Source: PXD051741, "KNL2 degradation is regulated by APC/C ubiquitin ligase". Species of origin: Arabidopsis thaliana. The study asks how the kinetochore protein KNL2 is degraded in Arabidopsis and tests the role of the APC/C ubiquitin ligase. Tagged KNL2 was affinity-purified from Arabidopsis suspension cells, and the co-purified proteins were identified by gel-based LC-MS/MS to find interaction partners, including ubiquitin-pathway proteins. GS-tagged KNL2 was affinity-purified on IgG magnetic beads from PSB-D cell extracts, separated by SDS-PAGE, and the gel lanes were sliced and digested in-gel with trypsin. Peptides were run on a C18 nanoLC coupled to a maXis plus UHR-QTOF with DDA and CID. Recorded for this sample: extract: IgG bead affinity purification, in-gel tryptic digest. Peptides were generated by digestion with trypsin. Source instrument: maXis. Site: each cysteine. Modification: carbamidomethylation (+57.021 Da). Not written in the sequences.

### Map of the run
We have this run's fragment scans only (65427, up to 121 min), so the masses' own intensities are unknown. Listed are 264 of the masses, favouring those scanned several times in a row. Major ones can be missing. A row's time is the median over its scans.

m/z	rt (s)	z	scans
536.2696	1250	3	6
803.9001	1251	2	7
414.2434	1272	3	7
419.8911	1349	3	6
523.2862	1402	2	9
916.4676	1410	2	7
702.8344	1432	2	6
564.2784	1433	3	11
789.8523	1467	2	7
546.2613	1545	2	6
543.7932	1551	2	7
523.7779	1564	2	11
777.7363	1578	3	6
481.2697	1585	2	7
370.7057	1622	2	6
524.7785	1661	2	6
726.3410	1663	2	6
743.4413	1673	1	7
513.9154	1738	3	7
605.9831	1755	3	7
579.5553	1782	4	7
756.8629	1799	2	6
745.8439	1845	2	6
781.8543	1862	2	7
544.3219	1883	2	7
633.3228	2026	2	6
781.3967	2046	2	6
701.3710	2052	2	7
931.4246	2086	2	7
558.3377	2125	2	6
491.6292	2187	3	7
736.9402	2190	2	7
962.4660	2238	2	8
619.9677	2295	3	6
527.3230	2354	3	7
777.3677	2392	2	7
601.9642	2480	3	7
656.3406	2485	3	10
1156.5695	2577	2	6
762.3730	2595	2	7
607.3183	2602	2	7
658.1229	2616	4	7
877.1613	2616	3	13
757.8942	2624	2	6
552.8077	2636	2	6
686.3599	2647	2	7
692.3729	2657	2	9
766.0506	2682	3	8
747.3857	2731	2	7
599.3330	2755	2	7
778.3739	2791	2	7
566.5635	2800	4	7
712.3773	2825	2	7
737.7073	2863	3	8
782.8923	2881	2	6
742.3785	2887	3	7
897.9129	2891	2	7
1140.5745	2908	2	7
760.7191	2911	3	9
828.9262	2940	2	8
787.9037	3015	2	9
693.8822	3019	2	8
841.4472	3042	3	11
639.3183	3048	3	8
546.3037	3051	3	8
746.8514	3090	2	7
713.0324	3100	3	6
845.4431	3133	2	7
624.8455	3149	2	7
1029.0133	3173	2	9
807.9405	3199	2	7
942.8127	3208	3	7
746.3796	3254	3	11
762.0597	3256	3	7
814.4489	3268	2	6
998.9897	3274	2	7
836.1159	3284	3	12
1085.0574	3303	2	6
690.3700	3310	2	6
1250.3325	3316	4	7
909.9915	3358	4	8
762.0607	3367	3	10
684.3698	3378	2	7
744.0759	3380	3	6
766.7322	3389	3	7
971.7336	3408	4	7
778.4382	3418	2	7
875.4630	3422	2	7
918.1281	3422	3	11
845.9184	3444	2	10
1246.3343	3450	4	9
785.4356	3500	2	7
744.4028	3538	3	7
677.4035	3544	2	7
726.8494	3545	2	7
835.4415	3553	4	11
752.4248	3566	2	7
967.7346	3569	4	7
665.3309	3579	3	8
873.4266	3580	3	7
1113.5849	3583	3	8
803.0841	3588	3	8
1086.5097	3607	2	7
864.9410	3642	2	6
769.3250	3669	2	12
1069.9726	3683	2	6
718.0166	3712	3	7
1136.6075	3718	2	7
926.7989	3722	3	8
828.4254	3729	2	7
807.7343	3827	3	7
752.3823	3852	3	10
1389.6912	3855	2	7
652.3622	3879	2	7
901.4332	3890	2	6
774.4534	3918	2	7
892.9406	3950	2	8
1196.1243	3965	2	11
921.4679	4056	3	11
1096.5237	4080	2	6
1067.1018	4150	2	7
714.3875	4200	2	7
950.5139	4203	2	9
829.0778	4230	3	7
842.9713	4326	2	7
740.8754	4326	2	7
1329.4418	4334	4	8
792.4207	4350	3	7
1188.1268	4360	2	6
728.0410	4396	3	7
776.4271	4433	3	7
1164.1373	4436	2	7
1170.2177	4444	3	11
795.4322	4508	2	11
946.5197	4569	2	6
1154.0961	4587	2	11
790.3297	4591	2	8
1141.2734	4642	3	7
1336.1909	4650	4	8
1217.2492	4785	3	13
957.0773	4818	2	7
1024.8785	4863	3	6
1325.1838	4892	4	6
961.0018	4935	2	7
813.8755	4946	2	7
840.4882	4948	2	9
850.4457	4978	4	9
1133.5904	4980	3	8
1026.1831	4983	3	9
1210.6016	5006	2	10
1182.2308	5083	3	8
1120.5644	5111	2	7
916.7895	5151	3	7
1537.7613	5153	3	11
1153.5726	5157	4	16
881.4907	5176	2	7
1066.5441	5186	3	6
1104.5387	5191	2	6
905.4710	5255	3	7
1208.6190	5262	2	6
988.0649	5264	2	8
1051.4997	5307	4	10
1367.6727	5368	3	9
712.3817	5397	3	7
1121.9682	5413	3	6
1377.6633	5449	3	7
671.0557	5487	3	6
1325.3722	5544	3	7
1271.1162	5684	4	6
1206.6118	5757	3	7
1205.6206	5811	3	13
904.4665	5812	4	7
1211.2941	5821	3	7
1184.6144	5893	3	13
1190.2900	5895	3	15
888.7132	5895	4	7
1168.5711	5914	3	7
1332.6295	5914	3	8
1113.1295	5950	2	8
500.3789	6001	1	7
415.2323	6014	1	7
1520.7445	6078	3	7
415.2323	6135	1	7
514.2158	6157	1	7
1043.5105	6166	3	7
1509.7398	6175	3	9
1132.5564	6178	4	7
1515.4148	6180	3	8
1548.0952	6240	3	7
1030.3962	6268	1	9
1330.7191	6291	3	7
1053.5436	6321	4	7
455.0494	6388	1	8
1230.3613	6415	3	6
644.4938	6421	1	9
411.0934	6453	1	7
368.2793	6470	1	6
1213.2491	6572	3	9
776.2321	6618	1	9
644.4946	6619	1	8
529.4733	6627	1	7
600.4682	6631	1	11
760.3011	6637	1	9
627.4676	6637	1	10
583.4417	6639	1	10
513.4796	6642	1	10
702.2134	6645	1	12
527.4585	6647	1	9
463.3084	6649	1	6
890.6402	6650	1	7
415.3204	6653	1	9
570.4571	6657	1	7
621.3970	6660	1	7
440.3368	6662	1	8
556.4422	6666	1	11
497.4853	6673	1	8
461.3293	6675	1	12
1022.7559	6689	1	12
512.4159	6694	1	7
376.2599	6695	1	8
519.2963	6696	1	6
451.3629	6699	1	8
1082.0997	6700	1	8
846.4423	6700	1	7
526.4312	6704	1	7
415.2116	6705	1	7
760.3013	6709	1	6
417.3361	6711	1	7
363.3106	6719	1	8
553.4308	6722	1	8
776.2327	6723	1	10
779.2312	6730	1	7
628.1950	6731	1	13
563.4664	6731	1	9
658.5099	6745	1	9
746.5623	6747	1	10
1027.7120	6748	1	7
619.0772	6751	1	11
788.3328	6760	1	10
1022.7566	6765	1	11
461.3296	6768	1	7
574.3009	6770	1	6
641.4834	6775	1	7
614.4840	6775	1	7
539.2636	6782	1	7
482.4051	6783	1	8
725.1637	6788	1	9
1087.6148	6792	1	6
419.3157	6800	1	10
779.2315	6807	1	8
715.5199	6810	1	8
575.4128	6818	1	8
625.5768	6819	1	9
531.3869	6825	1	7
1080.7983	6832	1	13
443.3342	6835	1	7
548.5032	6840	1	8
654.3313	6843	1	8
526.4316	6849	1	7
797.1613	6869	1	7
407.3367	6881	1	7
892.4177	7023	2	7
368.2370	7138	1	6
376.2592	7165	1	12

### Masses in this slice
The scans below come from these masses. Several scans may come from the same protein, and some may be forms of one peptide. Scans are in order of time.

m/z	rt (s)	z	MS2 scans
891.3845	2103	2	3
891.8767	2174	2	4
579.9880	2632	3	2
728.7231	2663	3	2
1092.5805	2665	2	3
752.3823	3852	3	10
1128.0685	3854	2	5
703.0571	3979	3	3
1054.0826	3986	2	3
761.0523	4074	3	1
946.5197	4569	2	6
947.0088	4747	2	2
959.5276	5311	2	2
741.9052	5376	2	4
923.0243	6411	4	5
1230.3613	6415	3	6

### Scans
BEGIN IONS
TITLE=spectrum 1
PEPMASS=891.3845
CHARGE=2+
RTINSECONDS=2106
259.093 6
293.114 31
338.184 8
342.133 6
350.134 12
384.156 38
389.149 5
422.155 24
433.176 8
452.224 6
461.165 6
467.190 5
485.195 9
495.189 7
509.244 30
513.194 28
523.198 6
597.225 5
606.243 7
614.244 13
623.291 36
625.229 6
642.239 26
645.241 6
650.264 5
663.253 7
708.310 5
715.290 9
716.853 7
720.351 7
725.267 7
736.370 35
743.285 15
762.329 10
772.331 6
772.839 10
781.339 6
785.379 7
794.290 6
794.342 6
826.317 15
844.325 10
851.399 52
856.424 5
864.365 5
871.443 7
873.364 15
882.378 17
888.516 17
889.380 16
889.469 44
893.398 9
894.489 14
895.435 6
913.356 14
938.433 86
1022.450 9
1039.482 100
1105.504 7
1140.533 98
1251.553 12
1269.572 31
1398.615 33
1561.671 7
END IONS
Assignments: 259.09 -> int(EE), 293.11 -> int(YE), 338.18 -> y2, 384.16 -> b3, 422.16 -> int(YEE), 452.22 -> y3, 495.19 -> b4-H2O, 509.24 -> y4, 513.19 -> b4, 614.24 -> a5, 623.29 -> y5, 642.24 -> b5, 715.29 -> a6, 725.27 -> b6-H2O, 736.37 -> y6, 743.29 -> b6, 772.33 -> y13-H2O^2, 772.84 -> y13-NH3^2, 781.34 -> y13^2, 826.32 -> b7-H2O, 844.33 -> b7, 851.40 -> y7, 882.38 -> p-H2O^2, 913.36 -> b8-H2O, 938.43 -> y8, 1022.45 -> y9-NH3, 1039.48 -> y9, 1140.53 -> y10, 1251.55 -> y11-H2O, 1269.57 -> y11, 1398.62 -> y12, 1561.67 -> y13
What it could be:
  GYYEETTSDINGNYR, very strong, 99%
From: Carbohydrate-binding-like fold (AXX17_At3g56640, A0A178VGR0)

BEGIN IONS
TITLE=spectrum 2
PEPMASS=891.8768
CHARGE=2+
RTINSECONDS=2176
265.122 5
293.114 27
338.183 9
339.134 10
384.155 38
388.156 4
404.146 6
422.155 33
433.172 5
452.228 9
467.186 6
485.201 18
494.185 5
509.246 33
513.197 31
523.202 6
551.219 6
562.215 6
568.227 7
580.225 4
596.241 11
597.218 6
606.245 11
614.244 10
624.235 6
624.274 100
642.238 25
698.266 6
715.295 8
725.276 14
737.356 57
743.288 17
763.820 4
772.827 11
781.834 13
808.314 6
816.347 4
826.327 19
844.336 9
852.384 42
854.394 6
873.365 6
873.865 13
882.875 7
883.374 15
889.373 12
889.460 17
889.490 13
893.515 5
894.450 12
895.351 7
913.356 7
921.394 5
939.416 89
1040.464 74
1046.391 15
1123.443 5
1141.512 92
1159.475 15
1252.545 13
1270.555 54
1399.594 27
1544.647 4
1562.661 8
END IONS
Relative to scan 1, the neutral mass is about 0.98 Da heavier. Shared peaks include that scan's b3, b4, b5, b6, b7, y2, y3 and y4. Moved by the same mass: that scan's y5 to 624.27, y6 to 737.36, y7 to 852.38, y8 to 939.42, y9 to 1040.46.
Assignments: 293.11 -> int(YE), 338.18 -> y2, 384.16 -> b3, 404.15 -> int(YEE-H2O), 422.16 -> int(YEE), 452.23 -> y3, 485.20 -> a4, 509.25 -> y4, 513.20 -> b4, 523.20 -> int(YEET), 614.24 -> a5, 624.24 -> b5-H2O, 624.27 -> y5, 642.24 -> b5, 715.30 -> a6, 725.28 -> b6-H2O, 737.36 -> y6, 743.29 -> b6, 772.83 -> y13-H2O^2, 781.83 -> y13^2, 826.33 -> b7-H2O, 844.34 -> b7, 852.38 -> y7, 882.88 -> p-H2O^2, 883.37 -> p-H2O^2 iso1, 913.36 -> b8-H2O, 939.42 -> y8, 1040.46 -> y9, 1046.39 -> b9, 1141.51 -> y10, 1159.48 -> b10, 1252.55 -> y11-H2O, 1270.56 -> y11, 1399.59 -> y12, 1544.65 -> y13-H2O, 1562.66 -> y13
What it could be:
  GYYEETTSDIN(+0.98)GNYR, very strong, 99%
From: Carbohydrate-binding-like fold (AXX17_At3g56640, A0A178VGR0)

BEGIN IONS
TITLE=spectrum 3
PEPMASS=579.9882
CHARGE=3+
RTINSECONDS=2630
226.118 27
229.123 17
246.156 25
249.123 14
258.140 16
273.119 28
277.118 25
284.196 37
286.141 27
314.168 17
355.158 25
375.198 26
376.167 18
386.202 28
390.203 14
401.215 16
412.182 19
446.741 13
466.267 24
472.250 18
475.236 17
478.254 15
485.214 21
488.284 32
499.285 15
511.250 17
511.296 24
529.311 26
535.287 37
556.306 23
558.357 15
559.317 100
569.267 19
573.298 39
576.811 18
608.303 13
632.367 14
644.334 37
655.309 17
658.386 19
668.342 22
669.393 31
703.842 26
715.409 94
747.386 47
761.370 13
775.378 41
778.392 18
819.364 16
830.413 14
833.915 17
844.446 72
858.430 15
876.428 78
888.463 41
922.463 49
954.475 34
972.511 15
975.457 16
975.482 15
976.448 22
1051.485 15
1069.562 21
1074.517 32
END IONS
Assignments: 246.16 -> y2, 273.12 -> int(SGQ), 284.20 -> b3, 286.14 -> int(EGV), 314.17 -> int(AIE), 355.16 -> int(PQE), 375.20 -> y3, 386.20 -> int(LSGQ), 412.18 -> int(PQEG), 488.28 -> y4, 511.25 -> int(PQEGV), 535.29 -> y10^2, 559.32 -> y5, 658.39 -> y6, 669.39 -> b7, 715.41 -> y7, 844.45 -> y8, 972.51 -> y9, 1069.56 -> y10
What it could be:
  VALLSGQPQEGVAIEAR, very strong, 99%
From: Carbohydrate-binding-like fold (AXX17_At3g56640, A0A178VGR0)

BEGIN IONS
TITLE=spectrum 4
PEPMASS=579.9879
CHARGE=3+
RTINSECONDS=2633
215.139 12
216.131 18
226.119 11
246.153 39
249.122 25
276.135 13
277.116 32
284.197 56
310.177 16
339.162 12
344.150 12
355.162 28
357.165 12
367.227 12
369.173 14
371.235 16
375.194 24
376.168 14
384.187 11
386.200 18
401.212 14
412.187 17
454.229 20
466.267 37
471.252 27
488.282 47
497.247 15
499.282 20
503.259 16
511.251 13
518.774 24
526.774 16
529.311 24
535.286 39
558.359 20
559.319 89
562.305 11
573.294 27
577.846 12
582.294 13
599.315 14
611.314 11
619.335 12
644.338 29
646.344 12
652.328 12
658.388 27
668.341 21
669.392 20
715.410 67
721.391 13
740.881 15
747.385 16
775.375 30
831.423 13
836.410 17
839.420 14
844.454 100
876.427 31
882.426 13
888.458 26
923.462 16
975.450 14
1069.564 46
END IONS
The same precursor as scan 3 and at about the same time. Recurring here: that scan's y2, y4, y5, y6, y7, y8, y10 and y10^2.
Assignments: 226.12 -> int(QP), 246.15 -> y2, 284.20 -> b3, 355.16 -> int(PQE), 471.25 -> y4-NH3, 488.28 -> y4, 511.25 -> int(PQEGV), 526.77 -> y10-NH3^2, 535.29 -> y10^2, 559.32 -> y5, 599.32 -> y11^2, 658.39 -> y6, 669.39 -> b7, 715.41 -> y7, 844.45 -> y8, 1069.56 -> y10
What it could be:
  VALLSGQPQEGVAIEAR, very strong, 99%
From: Carbohydrate-binding-like fold (AXX17_At3g56640, A0A178VGR0)

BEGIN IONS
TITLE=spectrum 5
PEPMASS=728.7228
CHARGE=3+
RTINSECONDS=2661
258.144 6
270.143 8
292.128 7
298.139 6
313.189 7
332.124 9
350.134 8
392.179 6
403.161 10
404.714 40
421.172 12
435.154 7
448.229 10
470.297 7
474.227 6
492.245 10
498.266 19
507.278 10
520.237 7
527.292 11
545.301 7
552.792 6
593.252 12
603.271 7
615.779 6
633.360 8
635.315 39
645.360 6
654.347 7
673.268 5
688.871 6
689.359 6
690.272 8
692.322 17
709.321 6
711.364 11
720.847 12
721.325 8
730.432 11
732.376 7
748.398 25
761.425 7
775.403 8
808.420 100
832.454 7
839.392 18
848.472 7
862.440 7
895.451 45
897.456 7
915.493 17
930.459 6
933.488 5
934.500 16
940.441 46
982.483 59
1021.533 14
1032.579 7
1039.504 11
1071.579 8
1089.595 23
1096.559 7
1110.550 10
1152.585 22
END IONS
Assignments: 258.14 -> int(TVG), 292.13 -> int(YQ), 392.18 -> int(DIY), 404.71 -> y8^2, 448.23 -> y9^2, 470.30 -> b4, 507.28 -> y5, 520.24 -> int(DIYQ), 545.30 -> b10^2, 633.36 -> b5, 645.36 -> b12^2, 654.35 -> y6, 688.87 -> b13^2, 711.36 -> y7, 761.43 -> b6, 808.42 -> y8, 832.45 -> b7, 895.45 -> y9, 915.49 -> b8-H2O, 982.48 -> y10, 1032.58 -> b9, 1071.58 -> b10-H2O, 1089.60 -> b10, 1152.59 -> y12
What it could be:
  LKDIYQATVGISSPGFTTSAK, very strong, 99%
From: Carbohydrate-binding-like fold (AXX17_At3g56640, A0A178VGR0)
Likely also present: SSMESSVIPSFER (2+), giving 435.15 -> b4, 635.32 -> y5, 748.40 -> y6, 934.50 -> y8, 1021.53 -> y9

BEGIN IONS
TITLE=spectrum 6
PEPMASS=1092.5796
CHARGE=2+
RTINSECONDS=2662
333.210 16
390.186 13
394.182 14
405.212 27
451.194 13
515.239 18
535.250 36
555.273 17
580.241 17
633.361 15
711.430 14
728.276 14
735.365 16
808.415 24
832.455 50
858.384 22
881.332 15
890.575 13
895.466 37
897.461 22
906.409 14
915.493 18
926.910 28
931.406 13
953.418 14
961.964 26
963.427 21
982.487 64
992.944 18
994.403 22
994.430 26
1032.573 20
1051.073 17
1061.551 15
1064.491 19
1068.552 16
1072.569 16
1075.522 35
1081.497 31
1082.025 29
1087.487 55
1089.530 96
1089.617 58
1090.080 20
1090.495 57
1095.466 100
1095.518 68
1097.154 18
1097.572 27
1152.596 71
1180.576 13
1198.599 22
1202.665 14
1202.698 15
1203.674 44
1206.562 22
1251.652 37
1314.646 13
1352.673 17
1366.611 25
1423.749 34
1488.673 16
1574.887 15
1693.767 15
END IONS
Same neutral mass as scan 5, in a different charge state and at about the same time. The peaks in common include that scan's b5, b7, b9, y8, y9, y10 and y12.
Assignments: 405.21 -> int(IYQ), 633.36 -> b5, 808.42 -> y8, 832.46 -> b7, 895.47 -> y9, 915.49 -> b8-H2O, 982.49 -> y10, 1032.57 -> b9, 1072.57 -> b10-NH3, 1152.60 -> y12, 1202.67 -> b11, 1251.65 -> y13, 1423.75 -> y15
What it could be:
  LKDIYQATVGISSPGFTTSAK, strong, 90%
From: Carbohydrate-binding-like fold (AXX17_At3g56640, A0A178VGR0)

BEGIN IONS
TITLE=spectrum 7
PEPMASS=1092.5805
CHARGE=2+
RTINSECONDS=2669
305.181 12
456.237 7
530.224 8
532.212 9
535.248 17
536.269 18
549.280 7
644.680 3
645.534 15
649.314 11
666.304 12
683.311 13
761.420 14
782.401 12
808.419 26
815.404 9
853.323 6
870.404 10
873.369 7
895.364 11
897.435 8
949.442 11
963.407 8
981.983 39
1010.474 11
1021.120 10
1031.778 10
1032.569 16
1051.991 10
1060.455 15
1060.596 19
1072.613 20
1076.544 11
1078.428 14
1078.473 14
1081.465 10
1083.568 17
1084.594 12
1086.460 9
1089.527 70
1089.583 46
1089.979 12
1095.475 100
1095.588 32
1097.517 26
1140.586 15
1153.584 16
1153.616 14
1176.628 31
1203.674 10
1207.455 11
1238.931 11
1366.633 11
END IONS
The same neutral mass as scan 5, at another charge and at about the same time. Shared peaks include scan 5's b6, b9, b10 and y8.
Assignments: 305.18 -> y3, 761.42 -> b6, 808.42 -> y8, 1032.57 -> b9, 1083.57 -> p-H2O^2, 1089.58 -> b10
What it could be:
  LKDIYQATVGISSPGFTTSAK, strong, 90%
From: Carbohydrate-binding-like fold (AXX17_At3g56640, A0A178VGR0)

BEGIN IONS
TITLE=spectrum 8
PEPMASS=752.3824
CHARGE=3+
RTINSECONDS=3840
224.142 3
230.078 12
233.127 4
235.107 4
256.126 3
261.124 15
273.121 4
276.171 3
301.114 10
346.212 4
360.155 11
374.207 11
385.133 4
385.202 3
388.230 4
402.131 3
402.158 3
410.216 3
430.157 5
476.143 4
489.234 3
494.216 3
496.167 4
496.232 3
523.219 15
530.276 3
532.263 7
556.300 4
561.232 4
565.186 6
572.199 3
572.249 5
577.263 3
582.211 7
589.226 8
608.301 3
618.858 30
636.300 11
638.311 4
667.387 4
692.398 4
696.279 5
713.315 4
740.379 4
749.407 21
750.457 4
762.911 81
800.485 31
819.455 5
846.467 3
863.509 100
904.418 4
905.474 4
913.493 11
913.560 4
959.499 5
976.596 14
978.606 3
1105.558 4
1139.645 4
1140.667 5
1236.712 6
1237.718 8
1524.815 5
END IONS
Assignments: 230.08 -> b2, 273.12 -> a3, 301.11 -> b3, 402.16 -> a4, 430.16 -> b4, 496.23 -> y9^2, 532.26 -> y4, 713.32 -> b7-H2O, 762.91 -> y14^2, 819.46 -> y15^2, 904.42 -> y8, 913.49 -> y17^2, 1524.82 -> y14
What it could be:
  DNAETSIPPLLLSLSGDHGYR, strong, 90%
From: Carbohydrate-binding-like fold (AXX17_At3g56640, A0A178VGR0)

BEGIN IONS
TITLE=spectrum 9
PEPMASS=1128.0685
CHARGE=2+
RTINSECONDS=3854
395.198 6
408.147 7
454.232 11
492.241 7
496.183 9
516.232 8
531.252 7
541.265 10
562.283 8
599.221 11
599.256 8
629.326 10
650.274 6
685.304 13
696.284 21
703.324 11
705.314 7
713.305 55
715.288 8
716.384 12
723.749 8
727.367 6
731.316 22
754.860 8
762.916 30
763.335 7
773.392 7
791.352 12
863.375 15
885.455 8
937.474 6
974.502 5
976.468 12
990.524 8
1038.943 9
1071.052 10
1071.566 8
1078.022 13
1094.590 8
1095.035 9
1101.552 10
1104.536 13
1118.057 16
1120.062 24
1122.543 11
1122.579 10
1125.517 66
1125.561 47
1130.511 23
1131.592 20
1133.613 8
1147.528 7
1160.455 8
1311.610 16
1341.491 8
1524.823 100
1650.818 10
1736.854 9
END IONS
Assignments: 395.20 -> y3, 703.32 -> a7, 713.31 -> b7-H2O, 731.32 -> b7, 762.92 -> y14^2, 791.35 -> y7, 1104.54 -> y10, 1524.82 -> y14
What it could be:
  DNAETSIPPLLLSLSGDHGYR, weak, 60%
  none of these, weak, 40%
From: Carbohydrate-binding-like fold (AXX17_At3g56640, A0A178VGR0), if the peptide is right

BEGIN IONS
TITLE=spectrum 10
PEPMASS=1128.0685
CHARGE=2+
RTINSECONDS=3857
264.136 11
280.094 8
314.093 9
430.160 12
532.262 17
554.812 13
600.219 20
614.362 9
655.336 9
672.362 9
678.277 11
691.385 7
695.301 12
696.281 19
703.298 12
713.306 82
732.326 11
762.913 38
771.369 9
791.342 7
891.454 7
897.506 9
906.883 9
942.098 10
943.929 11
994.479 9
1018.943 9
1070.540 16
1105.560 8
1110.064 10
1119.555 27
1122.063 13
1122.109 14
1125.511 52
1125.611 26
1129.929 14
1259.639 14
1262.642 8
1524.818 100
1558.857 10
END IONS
Same neutral mass as scan 8, in a different charge state and at about the same time. The peaks in common include that scan's b4, y4, y14 and y14^2.
Assignments: 430.16 -> b4, 532.26 -> y4, 713.31 -> b7-H2O, 762.91 -> y14^2, 791.34 -> y7, 1119.56 -> p-NH3^2, 1524.82 -> y14
What it could be:
  DNAETSIPPLLLSLSGDHGYR, strong, 90%
From: Carbohydrate-binding-like fold (AXX17_At3g56640, A0A178VGR0)

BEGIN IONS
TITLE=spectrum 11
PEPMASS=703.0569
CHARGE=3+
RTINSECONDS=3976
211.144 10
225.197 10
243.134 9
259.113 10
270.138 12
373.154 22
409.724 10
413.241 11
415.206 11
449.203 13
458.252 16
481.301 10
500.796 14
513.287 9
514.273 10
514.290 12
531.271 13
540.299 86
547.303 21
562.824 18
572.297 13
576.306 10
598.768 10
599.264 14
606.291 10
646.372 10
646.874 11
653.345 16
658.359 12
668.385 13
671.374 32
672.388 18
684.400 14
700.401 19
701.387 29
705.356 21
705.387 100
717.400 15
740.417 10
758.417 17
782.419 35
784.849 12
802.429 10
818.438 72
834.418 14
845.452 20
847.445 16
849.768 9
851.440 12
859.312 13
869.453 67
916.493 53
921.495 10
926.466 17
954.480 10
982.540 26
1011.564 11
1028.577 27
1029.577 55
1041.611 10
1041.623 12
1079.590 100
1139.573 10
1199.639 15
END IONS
Assignments: 409.72 -> b7^2, 540.30 -> y9^2, 572.30 -> b5, 668.39 -> y5, 671.37 -> b6, 782.42 -> y6, 818.44 -> b7, 851.44 -> y7-H2O, 869.45 -> y7, 982.54 -> y8, 1011.56 -> b9-NH3, 1028.58 -> b9, 1079.59 -> y9
What it could be:
  SKIENVFPLPLSNFFQVK, very strong, 99%
From: Carbohydrate-binding-like fold (AXX17_At3g56640, A0A178VGR0)

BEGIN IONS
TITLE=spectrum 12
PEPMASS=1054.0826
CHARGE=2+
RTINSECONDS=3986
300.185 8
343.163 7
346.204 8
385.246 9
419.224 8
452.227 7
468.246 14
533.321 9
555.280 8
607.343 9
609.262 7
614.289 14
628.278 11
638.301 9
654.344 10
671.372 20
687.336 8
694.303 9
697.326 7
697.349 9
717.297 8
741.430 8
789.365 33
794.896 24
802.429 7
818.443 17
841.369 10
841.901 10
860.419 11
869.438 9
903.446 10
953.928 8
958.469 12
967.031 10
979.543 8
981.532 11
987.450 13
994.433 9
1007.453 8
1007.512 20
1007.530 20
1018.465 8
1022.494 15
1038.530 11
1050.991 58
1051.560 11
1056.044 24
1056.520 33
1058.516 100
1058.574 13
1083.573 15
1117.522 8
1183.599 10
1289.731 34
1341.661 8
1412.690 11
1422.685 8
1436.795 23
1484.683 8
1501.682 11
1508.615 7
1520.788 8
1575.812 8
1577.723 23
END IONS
Assignments: 555.28 -> b5-NH3, 654.34 -> b6-NH3, 671.37 -> b6, 818.44 -> b7, 1289.73 -> y11, 1436.80 -> y12
What it could be:
  SKIENVFPLPLSNFFQVK, weak, 60%
  none of these, weak, 40%
From: Carbohydrate-binding-like fold (AXX17_At3g56640, A0A178VGR0), if the peptide is right

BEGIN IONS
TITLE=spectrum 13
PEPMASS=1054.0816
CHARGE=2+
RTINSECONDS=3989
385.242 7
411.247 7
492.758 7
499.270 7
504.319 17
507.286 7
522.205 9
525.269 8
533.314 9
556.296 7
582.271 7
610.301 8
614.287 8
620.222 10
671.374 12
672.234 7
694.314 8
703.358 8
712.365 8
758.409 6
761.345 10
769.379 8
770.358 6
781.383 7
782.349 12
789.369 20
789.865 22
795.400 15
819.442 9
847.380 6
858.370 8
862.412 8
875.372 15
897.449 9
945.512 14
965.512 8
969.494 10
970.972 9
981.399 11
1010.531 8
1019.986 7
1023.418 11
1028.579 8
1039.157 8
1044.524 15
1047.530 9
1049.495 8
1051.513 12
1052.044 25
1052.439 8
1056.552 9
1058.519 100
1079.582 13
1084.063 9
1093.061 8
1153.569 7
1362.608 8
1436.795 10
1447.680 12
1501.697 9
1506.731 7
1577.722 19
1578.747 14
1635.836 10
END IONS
The same neutral mass as scan 11, at another charge and at about the same time. Recurring here: scan 11's b6, b9 and y9.
Assignments: 671.37 -> b6, 965.51 -> y8-NH3, 1028.58 -> b9, 1079.58 -> y9, 1436.80 -> y12
What it could be:
  SKIENVFPLPLSNFFQVK, weak, 60%
  none of these, weak, 40%
From: Carbohydrate-binding-like fold (AXX17_At3g56640, A0A178VGR0), if the peptide is right

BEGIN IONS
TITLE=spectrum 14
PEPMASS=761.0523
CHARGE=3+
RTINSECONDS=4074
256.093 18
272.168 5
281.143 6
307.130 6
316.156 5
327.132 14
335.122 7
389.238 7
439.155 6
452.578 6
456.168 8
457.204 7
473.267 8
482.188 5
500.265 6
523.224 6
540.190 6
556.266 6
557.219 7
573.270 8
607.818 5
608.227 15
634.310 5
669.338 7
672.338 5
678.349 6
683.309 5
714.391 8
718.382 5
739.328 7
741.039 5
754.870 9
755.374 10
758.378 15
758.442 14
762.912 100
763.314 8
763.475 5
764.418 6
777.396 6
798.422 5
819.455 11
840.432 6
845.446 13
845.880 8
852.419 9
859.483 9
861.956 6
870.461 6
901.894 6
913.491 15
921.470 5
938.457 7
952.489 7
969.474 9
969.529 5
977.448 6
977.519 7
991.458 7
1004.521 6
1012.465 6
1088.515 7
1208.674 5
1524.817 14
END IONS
Assignments: 256.09 -> b2, 327.13 -> b3, 456.17 -> b4, 540.19 -> b5-NH3, 557.22 -> b5, 714.39 -> y13^2, 739.33 -> b7-H2O, 755.37 -> p-NH3^3, 762.91 -> y14^2, 819.46 -> y15^2, 913.49 -> y17^2, 991.46 -> y9, 1004.52 -> y19-H2O^2, 1524.82 -> y14
What it could be:
  (+26.02)-DNAETSIPPLLLSLSGDHGYR, very weak, 35%
  none of these, moderate, 65%
From: Carbohydrate-binding-like fold (AXX17_At3g56640, A0A178VGR0), if the peptide is right

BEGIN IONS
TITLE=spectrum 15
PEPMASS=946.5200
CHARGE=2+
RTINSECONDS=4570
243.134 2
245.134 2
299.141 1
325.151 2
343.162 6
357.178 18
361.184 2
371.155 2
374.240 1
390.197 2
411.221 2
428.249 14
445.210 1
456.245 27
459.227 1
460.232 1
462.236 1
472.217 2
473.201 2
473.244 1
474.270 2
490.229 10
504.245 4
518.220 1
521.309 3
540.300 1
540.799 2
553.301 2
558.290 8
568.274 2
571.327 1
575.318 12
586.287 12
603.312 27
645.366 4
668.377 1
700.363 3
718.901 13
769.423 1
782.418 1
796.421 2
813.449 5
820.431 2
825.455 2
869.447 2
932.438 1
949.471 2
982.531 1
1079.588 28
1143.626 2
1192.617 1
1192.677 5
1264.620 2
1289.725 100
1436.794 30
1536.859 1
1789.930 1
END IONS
Compared with scan 11, the neutral mass is about 215.12 Da lighter. Shared peaks include scan 11's y5, y6, y7, y8, y9 and y9^2. Moved by the same mass: that scan's b5 to 357.18 (b3 here), b6 to 456.25 (b4 here), b7 to 603.31 (b5 here), b9 to 813.45 (b7 here).
Assignments: 243.13 -> b2, 325.15 -> int(ENV-H2O), 343.16 -> int(ENV), 357.18 -> b3, 361.18 -> int(NVF), 374.24 -> y3, 428.25 -> a4, 456.25 -> b4, 462.24 -> int(LSNF), 490.23 -> int(ENVF), 521.31 -> y4, 540.30 -> y9^2, 540.80 -> y9^2 iso1, 575.32 -> a5, 586.29 -> b5-NH3, 603.31 -> b5, 645.37 -> y11^2, 668.38 -> y5, 700.36 -> b6, 718.90 -> y12^2, 782.42 -> y6, 796.42 -> b7-NH3, 813.45 -> b7, 825.46 -> y14^2, 869.45 -> y7, 982.53 -> y8, 1079.59 -> y9, 1192.68 -> y10, 1289.73 -> y11, 1436.79 -> y12
What it could be:
  IENVFPLPLSNFFQVK, very strong, 99%
From: Carbohydrate-binding-like fold (AXX17_At3g56640, A0A178VGR0)

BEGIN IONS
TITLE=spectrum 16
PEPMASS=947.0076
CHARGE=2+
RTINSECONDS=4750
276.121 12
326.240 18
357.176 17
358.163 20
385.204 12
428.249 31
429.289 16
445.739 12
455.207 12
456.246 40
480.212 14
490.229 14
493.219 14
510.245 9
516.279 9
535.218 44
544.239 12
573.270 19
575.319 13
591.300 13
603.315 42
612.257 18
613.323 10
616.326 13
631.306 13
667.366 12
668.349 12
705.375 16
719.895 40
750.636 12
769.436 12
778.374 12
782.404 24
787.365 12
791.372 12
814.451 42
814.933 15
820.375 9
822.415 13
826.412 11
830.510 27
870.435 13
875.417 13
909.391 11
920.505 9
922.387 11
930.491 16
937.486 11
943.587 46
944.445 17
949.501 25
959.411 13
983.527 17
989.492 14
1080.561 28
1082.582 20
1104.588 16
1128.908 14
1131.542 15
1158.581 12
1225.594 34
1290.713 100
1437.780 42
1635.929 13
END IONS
Against scan 15, the neutral mass is about 0.98 Da heavier. The peaks in common include that scan's b3, b4 and b5. Moved by the same mass: scan 15's y7 to 870.44, y8 to 983.53, y11 to 1290.71, y12 to 1437.78.
Assignments: 357.18 -> b3, 428.25 -> a4, 456.25 -> b4, 490.23 -> int(ENVF), 575.32 -> a5, 603.32 -> b5, 870.44 -> y7, 983.53 -> y8, 1290.71 -> y11, 1437.78 -> y12
What it could be:
  IENVFPLPLSN(+0.98)FFQVK, moderate, 65%
  IENVFPLPLSNFFQ(+0.98)VK, very weak, 5%
  none of these, very weak, 30%
From: Carbohydrate-binding-like fold (AXX17_At3g56640, A0A178VGR0), if the peptide is right

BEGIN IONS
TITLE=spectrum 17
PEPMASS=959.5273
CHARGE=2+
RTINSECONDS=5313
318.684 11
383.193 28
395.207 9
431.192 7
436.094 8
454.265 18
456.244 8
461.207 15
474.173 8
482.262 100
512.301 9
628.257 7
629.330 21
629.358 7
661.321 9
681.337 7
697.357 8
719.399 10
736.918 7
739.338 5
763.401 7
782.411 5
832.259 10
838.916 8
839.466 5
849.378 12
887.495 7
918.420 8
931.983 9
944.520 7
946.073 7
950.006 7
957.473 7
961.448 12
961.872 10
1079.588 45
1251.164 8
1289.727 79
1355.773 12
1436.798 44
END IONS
Assignments: 383.19 -> b3, 454.27 -> a4, 482.26 -> b4, 629.33 -> b5, 839.47 -> b7, 1079.59 -> y9, 1289.73 -> y11, 1436.80 -> y12
What it could be:
  (+26.02)-IENVFPLPLSNFFQVK, weak, 40%
  none of these, weak, 60%
From: Carbohydrate-binding-like fold (AXX17_At3g56640, A0A178VGR0), if the peptide is right

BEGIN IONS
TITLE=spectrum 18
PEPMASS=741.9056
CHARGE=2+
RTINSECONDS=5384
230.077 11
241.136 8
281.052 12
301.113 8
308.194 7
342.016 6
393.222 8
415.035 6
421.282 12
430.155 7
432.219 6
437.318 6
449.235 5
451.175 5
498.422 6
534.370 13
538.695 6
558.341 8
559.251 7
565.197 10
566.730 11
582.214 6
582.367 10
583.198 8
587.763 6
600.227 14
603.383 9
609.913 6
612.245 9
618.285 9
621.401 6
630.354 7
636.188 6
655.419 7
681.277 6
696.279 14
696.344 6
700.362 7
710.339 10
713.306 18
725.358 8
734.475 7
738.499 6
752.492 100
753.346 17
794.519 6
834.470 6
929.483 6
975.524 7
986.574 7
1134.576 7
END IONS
Compared with scan 8, the neutral mass is about 772.33 Da lighter. Recurring here: scan 8's b2, b3 and b4. Moved by the same mass: that scan's y14 to 752.49 (y7 here).
Assignments: 230.08 -> b2, 301.11 -> b3, 308.19 -> int(IPP), 421.28 -> int(IPPL), 430.16 -> b4, 600.23 -> b6-H2O, 621.40 -> int(PPLLLS), 713.31 -> b7-H2O, 734.48 -> y7-H2O, 752.49 -> y7, 1134.58 -> b11-NH3
What it could be:
  DNAETSIPPLLLSL, strong, 85%
  none of these, very weak, 15%
From: Carbohydrate-binding-like fold (AXX17_At3g56640, A0A178VGR0)

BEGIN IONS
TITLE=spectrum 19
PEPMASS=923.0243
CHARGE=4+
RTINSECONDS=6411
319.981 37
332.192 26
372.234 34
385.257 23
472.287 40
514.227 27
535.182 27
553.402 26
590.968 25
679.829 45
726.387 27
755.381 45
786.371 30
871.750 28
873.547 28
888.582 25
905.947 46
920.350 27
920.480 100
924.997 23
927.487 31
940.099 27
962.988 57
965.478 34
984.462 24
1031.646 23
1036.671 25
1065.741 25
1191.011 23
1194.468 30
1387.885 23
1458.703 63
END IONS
Assignments: 385.26 -> y3, 472.29 -> y4, 786.37 -> b7, 905.95 -> b17^2, 940.10 -> y18^2, 1458.70 -> b13
What it could be:
  YSIVADHQSQEVTPAAILPLVIGVSAIALFLSIPR, weak, 60%
  none of these, weak, 40%
From: Carbohydrate-binding-like fold (AXX17_At3g56640, A0A178VGR0), if the peptide is right

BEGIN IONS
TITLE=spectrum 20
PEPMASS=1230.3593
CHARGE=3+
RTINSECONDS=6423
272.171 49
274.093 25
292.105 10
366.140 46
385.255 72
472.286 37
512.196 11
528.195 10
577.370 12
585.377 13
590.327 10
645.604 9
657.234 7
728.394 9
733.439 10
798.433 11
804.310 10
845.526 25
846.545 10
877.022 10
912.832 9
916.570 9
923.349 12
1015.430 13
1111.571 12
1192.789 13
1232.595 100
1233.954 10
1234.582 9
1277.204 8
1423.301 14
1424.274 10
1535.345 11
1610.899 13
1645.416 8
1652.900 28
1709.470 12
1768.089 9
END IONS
Assignments: 272.17 -> y2, 385.26 -> y3, 472.29 -> y4, 585.38 -> y5, 845.53 -> y7, 916.57 -> y8, 1652.90 -> b32^2, 1709.47 -> b33^2
What it could be:
  YSIVADHQSQEVTPAAILPLVIGVSAIALFLSIPR, weak, 60%
  none of these, weak, 40%
From: Carbohydrate-binding-like fold (AXX17_At3g56640, A0A178VGR0), if the peptide is right

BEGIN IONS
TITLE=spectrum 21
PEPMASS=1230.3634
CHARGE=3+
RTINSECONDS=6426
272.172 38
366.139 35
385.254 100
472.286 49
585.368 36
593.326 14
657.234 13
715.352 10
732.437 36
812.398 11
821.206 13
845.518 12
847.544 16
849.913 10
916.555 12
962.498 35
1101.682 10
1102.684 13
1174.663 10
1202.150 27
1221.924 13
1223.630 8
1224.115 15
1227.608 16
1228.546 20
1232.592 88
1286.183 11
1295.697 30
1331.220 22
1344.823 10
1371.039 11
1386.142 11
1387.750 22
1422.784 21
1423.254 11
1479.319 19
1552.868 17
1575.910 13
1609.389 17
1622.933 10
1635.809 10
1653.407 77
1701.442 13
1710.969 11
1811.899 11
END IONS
Assignments: 272.17 -> y2, 385.25 -> y3, 472.29 -> y4, 585.37 -> y5, 732.44 -> y6, 845.52 -> y7, 916.56 -> y8, 962.50 -> b18^2, 1202.15 -> b23^2, 1286.18 -> b25-H2O^2, 1344.82 -> y26^2, 1422.78 -> b28^2, 1479.32 -> b29^2, 1552.87 -> b30^2, 1609.39 -> b31^2, 1710.97 -> y33-H2O^2
What it could be:
  YSIVADHQSQEVTPAAILPLVIGVSAIALFLSIPR, strong, 90%
From: Carbohydrate-binding-like fold (AXX17_At3g56640, A0A178VGR0)

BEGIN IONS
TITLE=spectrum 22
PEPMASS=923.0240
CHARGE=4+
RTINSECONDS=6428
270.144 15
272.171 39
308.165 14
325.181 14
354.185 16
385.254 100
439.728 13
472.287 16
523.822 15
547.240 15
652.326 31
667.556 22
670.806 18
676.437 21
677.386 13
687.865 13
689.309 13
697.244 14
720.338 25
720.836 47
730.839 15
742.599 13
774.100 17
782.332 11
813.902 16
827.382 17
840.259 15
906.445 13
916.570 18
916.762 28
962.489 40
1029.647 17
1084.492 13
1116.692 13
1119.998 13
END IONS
The same neutral mass as scan 21, in a different charge state and at about the same time. The peaks in common include scan 21's b18^2, y2, y3, y4 and y8.
Assignments: 270.14 -> int(TPA), 272.17 -> y2, 385.25 -> y3, 472.29 -> y4, 670.81 -> b12-NH3^2, 720.84 -> b13-H2O^2, 813.90 -> b15^2, 916.57 -> y8, 962.49 -> b18^2, 1029.65 -> y9
What it could be:
  YSIVADHQSQEVTPAAILPLVIGVSAIALFLSIPR, weak, 60%
  none of these, weak, 40%
From: Carbohydrate-binding-like fold (AXX17_At3g56640, A0A178VGR0), if the peptide is right

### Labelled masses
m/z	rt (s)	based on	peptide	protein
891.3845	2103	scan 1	GYYEETTSDINGNYR	Carbohydrate-binding-like fold (A0A178VGR0)
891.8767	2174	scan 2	GYYEETTSDIN(+0.98)GNYR	Carbohydrate-binding-like fold (A0A178VGR0)
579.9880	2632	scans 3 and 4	VALLSGQPQEGVAIEAR	Carbohydrate-binding-like fold (A0A178VGR0)
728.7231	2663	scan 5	LKDIYQATVGISSPGFTTSAK	Carbohydrate-binding-like fold (A0A178VGR0)
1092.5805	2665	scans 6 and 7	LKDIYQATVGISSPGFTTSAK	Carbohydrate-binding-like fold (A0A178VGR0)
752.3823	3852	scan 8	DNAETSIPPLLLSLSGDHGYR	Carbohydrate-binding-like fold (A0A178VGR0)
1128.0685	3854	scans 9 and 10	DNAETSIPPLLLSLSGDHGYR	Carbohydrate-binding-like fold (A0A178VGR0)
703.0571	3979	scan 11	SKIENVFPLPLSNFFQVK	Carbohydrate-binding-like fold (A0A178VGR0)
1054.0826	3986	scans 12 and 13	SKIENVFPLPLSNFFQVK (uncertain)	Carbohydrate-binding-like fold (A0A178VGR0), if the peptide is right
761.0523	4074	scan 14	(+26.02)-DNAETSIPPLLLSLSGDHGYR (only a guess)	Carbohydrate-binding-like fold (A0A178VGR0), if the peptide is right
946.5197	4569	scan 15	IENVFPLPLSNFFQVK	Carbohydrate-binding-like fold (A0A178VGR0)
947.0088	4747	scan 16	IENVFPLPLSN(+0.98)FFQVK (uncertain)	Carbohydrate-binding-like fold (A0A178VGR0), if the peptide is right
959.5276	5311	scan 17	(+26.02)-IENVFPLPLSNFFQVK (only a guess)	Carbohydrate-binding-like fold (A0A178VGR0), if the peptide is right
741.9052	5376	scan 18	DNAETSIPPLLLSL	Carbohydrate-binding-like fold (A0A178VGR0)
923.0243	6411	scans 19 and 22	YSIVADHQSQEVTPAAILPLVIGVSAIALFLSIPR (uncertain)	Carbohydrate-binding-like fold (A0A178VGR0), if the peptide is right
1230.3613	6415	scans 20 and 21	YSIVADHQSQEVTPAAILPLVIGVSAIALFLSIPR	Carbohydrate-binding-like fold (A0A178VGR0)

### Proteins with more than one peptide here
- Scans 1, 2, 3, 4, 5, 6, 7, 8, 10, 11, 15, 18 and 21: 8 peptides of Carbohydrate-binding-like fold (AXX17_At3g56640, A0A178VGR0). These scans cover residues 864-884, 948-964, 969-983, 1068-1085 and 1129-1184 of its 1197 residues. Scans 9, 12, 13, 14, 16, 17, 19, 20 and 22 may belong here too.